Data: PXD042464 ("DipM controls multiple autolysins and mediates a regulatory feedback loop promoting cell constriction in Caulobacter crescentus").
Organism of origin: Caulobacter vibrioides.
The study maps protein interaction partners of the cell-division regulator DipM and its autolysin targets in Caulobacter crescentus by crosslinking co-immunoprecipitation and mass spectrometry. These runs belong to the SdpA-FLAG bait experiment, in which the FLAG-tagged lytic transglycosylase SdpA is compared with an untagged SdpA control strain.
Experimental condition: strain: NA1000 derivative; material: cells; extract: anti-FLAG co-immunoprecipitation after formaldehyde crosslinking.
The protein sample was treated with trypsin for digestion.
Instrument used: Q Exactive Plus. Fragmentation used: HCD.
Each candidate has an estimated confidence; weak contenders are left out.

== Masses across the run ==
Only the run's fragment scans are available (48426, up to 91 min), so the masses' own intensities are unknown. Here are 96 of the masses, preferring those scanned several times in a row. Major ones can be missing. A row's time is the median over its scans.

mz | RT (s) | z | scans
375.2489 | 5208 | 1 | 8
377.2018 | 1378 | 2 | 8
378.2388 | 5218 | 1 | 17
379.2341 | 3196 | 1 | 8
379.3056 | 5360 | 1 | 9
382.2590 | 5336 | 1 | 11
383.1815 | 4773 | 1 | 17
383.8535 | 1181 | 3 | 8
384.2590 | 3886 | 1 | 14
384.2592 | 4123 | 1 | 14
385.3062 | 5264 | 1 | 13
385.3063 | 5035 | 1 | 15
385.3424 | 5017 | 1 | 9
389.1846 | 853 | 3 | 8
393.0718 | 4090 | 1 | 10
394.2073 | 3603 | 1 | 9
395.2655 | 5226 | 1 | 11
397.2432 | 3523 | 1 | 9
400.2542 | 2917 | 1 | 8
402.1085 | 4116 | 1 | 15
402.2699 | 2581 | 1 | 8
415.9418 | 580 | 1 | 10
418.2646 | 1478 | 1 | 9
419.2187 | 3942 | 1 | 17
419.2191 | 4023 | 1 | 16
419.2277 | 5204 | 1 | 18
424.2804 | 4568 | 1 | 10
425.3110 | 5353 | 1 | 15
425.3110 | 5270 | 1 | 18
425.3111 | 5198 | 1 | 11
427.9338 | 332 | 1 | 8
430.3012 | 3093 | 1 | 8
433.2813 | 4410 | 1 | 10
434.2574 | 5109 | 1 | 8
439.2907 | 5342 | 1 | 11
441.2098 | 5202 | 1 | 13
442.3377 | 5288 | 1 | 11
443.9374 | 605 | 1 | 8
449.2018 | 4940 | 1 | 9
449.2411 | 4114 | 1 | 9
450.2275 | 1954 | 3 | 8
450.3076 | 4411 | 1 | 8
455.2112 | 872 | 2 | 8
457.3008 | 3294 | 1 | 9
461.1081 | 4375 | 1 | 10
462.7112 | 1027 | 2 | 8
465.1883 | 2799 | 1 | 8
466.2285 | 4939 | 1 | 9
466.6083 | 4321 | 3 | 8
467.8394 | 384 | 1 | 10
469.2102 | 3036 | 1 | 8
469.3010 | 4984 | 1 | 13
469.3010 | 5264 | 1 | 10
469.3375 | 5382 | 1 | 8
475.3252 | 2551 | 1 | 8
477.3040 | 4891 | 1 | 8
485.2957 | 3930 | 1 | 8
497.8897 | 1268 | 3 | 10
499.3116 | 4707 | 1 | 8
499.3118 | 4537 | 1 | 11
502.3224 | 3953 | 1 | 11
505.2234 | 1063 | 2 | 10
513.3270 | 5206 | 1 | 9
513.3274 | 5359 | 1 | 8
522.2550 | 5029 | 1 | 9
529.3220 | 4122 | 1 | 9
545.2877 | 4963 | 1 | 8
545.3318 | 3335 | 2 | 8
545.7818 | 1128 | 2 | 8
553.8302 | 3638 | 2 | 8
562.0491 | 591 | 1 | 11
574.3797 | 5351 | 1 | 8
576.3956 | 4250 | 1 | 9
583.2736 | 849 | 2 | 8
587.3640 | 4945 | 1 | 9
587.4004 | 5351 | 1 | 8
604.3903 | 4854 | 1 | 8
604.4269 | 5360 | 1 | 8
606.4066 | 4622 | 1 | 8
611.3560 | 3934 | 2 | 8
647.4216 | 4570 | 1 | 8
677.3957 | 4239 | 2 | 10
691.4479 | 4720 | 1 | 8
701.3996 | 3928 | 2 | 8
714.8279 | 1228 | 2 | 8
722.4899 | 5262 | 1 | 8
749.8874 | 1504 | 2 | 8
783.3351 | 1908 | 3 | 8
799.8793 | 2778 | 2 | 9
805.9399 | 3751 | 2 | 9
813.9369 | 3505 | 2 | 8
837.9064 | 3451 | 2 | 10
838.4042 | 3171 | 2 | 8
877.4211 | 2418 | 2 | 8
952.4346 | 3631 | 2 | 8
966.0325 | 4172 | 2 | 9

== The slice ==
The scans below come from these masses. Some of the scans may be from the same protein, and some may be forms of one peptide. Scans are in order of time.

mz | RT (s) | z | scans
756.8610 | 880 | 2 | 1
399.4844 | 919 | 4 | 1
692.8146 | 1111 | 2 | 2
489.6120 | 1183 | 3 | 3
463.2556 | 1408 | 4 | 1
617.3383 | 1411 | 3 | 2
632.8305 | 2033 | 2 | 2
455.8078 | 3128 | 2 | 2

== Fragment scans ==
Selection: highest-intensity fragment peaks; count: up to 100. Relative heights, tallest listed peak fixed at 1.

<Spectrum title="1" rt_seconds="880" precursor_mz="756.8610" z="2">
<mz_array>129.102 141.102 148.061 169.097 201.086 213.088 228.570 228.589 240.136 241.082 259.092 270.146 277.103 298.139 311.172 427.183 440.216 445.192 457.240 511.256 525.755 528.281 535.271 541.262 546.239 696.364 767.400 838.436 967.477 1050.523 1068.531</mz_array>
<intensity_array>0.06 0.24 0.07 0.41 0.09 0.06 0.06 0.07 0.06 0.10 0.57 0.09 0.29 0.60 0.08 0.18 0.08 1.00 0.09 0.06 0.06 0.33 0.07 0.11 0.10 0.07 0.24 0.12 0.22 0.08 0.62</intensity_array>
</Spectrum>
Marked peaks: 148.061 is y(1) +E, 277.103 is y(2) +E, 445.192 is y(4) +PA, 546.239 is y(5) +T, 457.240 is b(5), 528.281 is b(6) +A, 696.364 is b(8) +PA, 767.400 is b(9) +A, 838.436 is b(10) +A, 967.477 is b(11) +E, 1068.531 is b(12) +T, 259.092 is y(2)-H2O, 427.183 is y(4)-H2O, 240.136 is b(3)-NH3, 440.216 is b(5)-NH3, 511.256 is b(6)-NH3, 1050.523 is b(12)-H2O, 525.755 is b(12)-H2O^2+, 141.102 is internal-AP-CO, 169.097 is internal-AP, 201.086 is internal-EA, 270.146 is internal-TPA, 298.139 is internal-PAE, 311.172 is internal-AAPA, 541.262 is internal-PAAAET
Assignment: KAGEAAPAAAETPAEE (99%)
From: Large ribosomal subunit protein uL3 (rplC, Q9A8V3)

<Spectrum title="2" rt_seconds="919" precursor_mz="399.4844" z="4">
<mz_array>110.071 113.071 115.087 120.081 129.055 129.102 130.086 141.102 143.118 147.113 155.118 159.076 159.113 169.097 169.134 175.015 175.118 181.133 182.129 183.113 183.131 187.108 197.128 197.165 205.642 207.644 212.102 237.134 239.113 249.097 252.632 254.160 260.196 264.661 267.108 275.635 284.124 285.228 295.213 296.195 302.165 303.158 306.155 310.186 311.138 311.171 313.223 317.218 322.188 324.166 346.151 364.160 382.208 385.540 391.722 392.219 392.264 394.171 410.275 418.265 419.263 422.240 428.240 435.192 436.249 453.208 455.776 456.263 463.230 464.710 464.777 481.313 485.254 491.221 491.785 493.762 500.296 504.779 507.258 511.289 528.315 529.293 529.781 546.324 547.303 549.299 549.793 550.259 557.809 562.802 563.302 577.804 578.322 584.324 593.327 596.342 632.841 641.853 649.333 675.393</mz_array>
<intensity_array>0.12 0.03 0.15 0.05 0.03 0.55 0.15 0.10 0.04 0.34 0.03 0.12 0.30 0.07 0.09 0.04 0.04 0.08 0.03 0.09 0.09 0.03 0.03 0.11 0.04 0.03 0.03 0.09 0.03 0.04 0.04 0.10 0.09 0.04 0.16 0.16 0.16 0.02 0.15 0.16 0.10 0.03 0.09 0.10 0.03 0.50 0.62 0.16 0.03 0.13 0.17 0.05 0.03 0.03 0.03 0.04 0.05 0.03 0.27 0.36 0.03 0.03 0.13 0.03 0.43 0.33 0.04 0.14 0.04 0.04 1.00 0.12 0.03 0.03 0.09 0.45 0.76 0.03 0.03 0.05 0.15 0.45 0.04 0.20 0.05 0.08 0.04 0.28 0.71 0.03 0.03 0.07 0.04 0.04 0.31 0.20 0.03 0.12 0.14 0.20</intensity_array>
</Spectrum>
Marked peaks: 147.113 is y(1) +K, 675.393 is y(6), 464.777 is y(8)^2+ +PR, 310.186 is y(8)^3+, 500.296 is y(9)^2+ +A, 557.809 is y(10)^2+ +D, 593.327 is y(11)^2+ +A, 641.853 is y(12)^2+ +P, 428.240 is y(12)^3+, 313.223 is b(3) +KAL, 410.275 is b(4) +P, 205.642 is b(4)^2+, 481.313 is b(5) +A, 596.342 is b(6) +D, 129.102 is y(1)-H2O, 130.086 is y(1)-NH3, 456.263 is y(8)-NH3^2+, 491.785 is y(9)-NH3^2+, 549.299 is y(10)-NH3^2+, 584.324 is y(11)-H2O^2+, 182.129 is b(2)-H2O, 183.113 is b(2)-NH3, 295.213 is b(3)-H2O, 296.195 is b(3)-NH3, 392.264 is b(4)-H2O, 197.128 is b(4)-NH3^2+, 529.293 is b(11)-NH3^2+, 285.228 is a(3), 141.102 is internal-PA-CO, 169.097 is internal-PA, 254.160 is internal-PR, 284.124 is internal-PAD, 120.081 is immonium F
Assignment: KALPADAPRPGAFRK (99%)
From: Large ribosomal subunit protein uL3 (rplC, Q9A8V3)

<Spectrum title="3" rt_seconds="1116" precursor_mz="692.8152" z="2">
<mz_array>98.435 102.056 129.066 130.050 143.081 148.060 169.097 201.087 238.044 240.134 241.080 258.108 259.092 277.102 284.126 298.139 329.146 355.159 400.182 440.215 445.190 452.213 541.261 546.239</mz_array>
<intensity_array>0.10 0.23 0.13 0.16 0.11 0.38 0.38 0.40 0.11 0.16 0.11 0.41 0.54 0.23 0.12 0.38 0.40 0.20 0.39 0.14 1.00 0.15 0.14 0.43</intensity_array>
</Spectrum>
Relative to scan 1, the neutral mass is about 128.09 Da lighter. The peaks in common include scan 1's y(1), y(2), y(4) and y(5). Shifted by that mass: that scan's b(5) to 329.146 (b(4) here), b(6) to 400.182 (b(5) here).
Marked peaks: 148.060 is y(1) +E, 277.102 is y(2) +E, 445.190 is y(4) +PA, 546.239 is y(5) +T, 129.066 is b(2) +AG, 258.108 is b(3) +E, 329.146 is b(4) +A, 400.182 is b(5) +A, 130.050 is y(1)-H2O, 259.092 is y(2)-H2O, 143.081 is internal-AA, 169.097 is internal-AP, 201.087 is internal-EA, 240.134 is internal-AAP, 298.139 is internal-PAE, 440.215 is internal-PAAAE, 541.261 is internal-PAAAET, 102.056 is immonium E
Assignment: AGEAAPAAAETPAEE (99%)
From: Large ribosomal subunit protein uL3 (rplC, Q9A8V3)

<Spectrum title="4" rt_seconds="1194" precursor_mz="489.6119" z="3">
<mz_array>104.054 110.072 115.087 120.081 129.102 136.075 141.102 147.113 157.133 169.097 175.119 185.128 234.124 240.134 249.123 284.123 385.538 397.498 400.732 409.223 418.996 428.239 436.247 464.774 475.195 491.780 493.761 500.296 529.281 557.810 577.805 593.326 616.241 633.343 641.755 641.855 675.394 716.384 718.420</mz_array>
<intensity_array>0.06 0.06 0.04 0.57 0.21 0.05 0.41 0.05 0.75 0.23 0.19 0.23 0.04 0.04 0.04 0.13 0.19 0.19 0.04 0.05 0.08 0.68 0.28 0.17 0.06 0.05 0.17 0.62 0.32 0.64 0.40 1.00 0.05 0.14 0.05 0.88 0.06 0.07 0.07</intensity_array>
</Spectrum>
Relative to scan 2, this peptide measures about 128.09 Da lighter. Shared peaks include scan 2's y(1), y(6), y(8)^2+, y(9)^2+, y(10)^2+, y(11)^2+, y(12)^2+ and y(12)^3+. Moved by the same mass: scan 2's b(3) to 185.128 (b(2) here).
Marked peaks: 147.113 is y(1) +K, 675.394 is y(6), 464.774 is y(8)^2+ +PR, 500.296 is y(9)^2+ +A, 557.810 is y(10)^2+ +D, 593.326 is y(11)^2+ +A, 641.855 is y(12)^2+ +P, 428.239 is y(12)^3+, 185.128 is b(2) +AL, 129.102 is y(1)-H2O, 491.780 is y(9)-NH3^2+, 633.343 is y(12)-NH3^2+, 436.247 is b(9)-H2O^2+, 157.133 is a(2), 141.102 is internal-PA-CO, 169.097 is internal-PA, 284.123 is internal-PAD, 120.081 is immonium F
Assignment: ALPADAPRPGAFRK (99%)
From: Large ribosomal subunit protein uL3 (rplC, Q9A8V3)

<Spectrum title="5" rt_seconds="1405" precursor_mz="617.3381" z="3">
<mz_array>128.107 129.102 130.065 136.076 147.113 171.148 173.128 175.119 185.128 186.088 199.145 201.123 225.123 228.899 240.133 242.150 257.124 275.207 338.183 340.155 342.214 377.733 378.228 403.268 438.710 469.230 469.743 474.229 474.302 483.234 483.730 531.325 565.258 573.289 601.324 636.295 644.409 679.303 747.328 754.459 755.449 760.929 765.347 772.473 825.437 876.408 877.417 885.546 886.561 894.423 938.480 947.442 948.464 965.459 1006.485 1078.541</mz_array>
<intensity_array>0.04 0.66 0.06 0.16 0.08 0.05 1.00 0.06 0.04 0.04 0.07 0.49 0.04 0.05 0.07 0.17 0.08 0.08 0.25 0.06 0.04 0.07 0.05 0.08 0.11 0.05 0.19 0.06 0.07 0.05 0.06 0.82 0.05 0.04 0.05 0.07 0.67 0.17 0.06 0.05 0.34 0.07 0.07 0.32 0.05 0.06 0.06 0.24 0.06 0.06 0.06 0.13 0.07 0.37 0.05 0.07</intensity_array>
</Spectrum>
Marked peaks: 147.113 is y(1) +K, 275.207 is y(2) +K, 403.268 is y(4) +GA, 474.302 is y(5) +A, 531.325 is y(6) +G, 644.409 is y(7) +L, 772.473 is y(8) +Q, 885.546 is y(9) +L, 760.929 is y(15)^2+, 825.437 is y(16)^2+ +E, 201.123 is b(2) +TV, 573.289 is b(5) +EKD, 894.423 is b(8) +GYT, 965.459 is b(9) +A, 483.234 is b(9)^2+, 1078.541 is b(10) +L, 129.102 is y(1)-H2O, 755.449 is y(8)-NH3, 378.228 is y(8)-NH3^2+, 876.408 is b(8)-H2O, 438.710 is b(8)-H2O^2+, 947.442 is b(9)-H2O, 474.229 is b(9)-H2O^2+, 173.128 is a(2), 185.128 is internal-AL, 186.088 is internal-GAG, 242.150 is internal-LQ, 257.124 is internal-GAGA, 136.076 is immonium Y, 877.417 is b(8)-H2O iso1
Assignment: TVEKDGYTALQLGAGAKK (99%)
From: Large ribosomal subunit protein uL3 (rplC, Q9A8V3)

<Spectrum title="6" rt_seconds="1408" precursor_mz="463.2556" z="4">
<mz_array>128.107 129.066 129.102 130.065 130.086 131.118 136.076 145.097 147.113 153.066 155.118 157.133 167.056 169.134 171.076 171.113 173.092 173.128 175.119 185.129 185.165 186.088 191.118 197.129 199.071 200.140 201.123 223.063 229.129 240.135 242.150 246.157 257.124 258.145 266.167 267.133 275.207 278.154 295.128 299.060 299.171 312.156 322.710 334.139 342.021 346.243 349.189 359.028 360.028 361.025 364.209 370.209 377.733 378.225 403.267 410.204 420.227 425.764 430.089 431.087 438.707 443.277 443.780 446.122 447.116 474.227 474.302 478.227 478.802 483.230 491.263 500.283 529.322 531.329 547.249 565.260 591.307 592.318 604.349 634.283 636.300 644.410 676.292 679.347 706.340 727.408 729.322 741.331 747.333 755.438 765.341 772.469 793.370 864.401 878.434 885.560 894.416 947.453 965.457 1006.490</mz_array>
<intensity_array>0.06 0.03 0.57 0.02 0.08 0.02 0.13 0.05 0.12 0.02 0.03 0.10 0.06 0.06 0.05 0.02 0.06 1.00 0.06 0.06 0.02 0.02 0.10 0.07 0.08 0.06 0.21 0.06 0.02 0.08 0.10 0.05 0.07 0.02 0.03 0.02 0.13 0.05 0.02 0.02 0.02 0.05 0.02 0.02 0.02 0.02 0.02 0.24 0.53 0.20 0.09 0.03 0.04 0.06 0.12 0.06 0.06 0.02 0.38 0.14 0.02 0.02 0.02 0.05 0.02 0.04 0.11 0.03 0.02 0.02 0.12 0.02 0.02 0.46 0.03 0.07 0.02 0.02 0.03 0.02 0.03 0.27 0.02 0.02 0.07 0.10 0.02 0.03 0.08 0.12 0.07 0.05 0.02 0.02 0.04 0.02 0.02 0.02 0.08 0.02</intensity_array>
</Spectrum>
Same neutral mass as scan 5, at another charge and at about the same time. Recurring here: that scan's y(1), y(2), y(4), y(5), y(6), y(7), y(8) and y(9).
Marked peaks: 147.113 is y(1) +K, 275.207 is y(2) +K, 346.243 is y(3) +A, 403.267 is y(4) +G, 474.302 is y(5) +A, 531.329 is y(6) +G, 266.167 is y(6)^2+, 644.410 is y(7) +L, 322.710 is y(7)^2+, 772.469 is y(8) +Q, 885.560 is y(9) +L, 443.277 is y(9)^2+, 478.802 is y(10)^2+ +A, 529.322 is y(11)^2+ +T, 201.123 is b(2) +TV, 793.370 is b(7), 894.416 is b(8) +T, 965.457 is b(9) +A, 483.230 is b(9)^2+, 129.102 is y(1)-H2O, 130.086 is y(1)-NH3, 755.438 is y(8)-NH3, 378.225 is y(8)-NH3^2+, 312.156 is b(3)-H2O, 438.707 is b(8)-H2O^2+, 947.453 is b(9)-H2O, 474.227 is b(9)-H2O^2+, 173.128 is a(2), 186.088 is internal-GAG, 242.150 is internal-LGA, 257.124 is internal-GAGA, 299.171 is internal-QLG, 370.209 is internal-QLGA, 136.076 is immonium Y
Assignment: TVEKDGYTALQLGAGAKK (99%)
From: Large ribosomal subunit protein uL3 (rplC, Q9A8V3)

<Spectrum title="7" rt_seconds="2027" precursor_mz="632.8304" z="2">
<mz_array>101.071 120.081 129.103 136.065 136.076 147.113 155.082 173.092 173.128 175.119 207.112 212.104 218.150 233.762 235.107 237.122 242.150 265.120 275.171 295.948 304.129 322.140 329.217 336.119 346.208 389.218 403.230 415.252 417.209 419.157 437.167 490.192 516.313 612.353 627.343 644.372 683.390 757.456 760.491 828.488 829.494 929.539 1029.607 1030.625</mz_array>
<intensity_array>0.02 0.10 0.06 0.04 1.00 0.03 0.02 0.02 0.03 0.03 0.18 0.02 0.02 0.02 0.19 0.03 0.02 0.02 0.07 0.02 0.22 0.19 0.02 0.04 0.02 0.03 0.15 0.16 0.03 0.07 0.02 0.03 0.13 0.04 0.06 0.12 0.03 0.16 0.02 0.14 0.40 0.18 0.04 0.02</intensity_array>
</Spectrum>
Marked peaks: 147.113 is y(1) +K, 218.150 is y(2) +A, 275.171 is y(3) +G, 346.208 is y(4) +A, 403.230 is y(5) +G, 516.313 is y(6) +L, 644.372 is y(7) +Q, 757.456 is y(8) +L, 828.488 is y(9) +A, 929.539 is y(10) +T, 336.119 is b(3) +DGY, 437.167 is b(4) +T, 129.103 is y(1)-H2O, 627.343 is y(7)-NH3, 419.157 is b(4)-H2O, 490.192 is b(5)-H2O, 155.082 is internal-TA-H2O, 173.092 is internal-TA, 237.122 is internal-YT-CO, 242.150 is internal-LQ, 265.120 is internal-YT, 304.129 is internal-GYT-H2O, 322.140 is internal-GYT, 101.071 is immonium Q, 136.076 is immonium Y
Assignment: DGYTALQLGAGAK (99%)
From: Large ribosomal subunit protein uL3 (rplC, Q9A8V3)

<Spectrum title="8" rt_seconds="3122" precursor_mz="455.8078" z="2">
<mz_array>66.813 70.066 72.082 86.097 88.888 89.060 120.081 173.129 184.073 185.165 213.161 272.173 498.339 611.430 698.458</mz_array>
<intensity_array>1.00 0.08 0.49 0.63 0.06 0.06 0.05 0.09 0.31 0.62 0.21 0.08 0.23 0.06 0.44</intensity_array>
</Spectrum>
Marked peaks: 272.173 is y(2) +PR, 498.339 is y(4) +LI, 611.430 is y(5) +L, 698.458 is y(6) +S, 213.161 is b(2) +VL, 185.165 is a(2), 70.066 is immonium P, 72.082 is immonium V, 86.097 is immonium L/I
Assignment: VLSLLIPR (99%)
From: Uncharacterized protein (CCNA_00020, A0A0H3C3L3)

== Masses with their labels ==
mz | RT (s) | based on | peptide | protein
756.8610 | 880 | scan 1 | KAGEAAPAAAETPAEE | rplC
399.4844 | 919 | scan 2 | KALPADAPRPGAFRK | rplC
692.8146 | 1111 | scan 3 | AGEAAPAAAETPAEE | rplC
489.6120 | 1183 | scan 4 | ALPADAPRPGAFRK | rplC
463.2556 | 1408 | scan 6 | TVEKDGYTALQLGAGAKK | rplC
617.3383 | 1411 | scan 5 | TVEKDGYTALQLGAGAKK | rplC
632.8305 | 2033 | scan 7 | DGYTALQLGAGAK | rplC
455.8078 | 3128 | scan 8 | VLSLLIPR | Uncharacterized protein (A0A0H3C3L3)

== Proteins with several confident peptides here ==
- Scans 1, 2, 3, 4, 5, 6 and 7: 6 peptides of Large ribosomal subunit protein uL3 (rplC, Q9A8V3). These scans cover residues 45-62 and 215-244 of its 255 residues.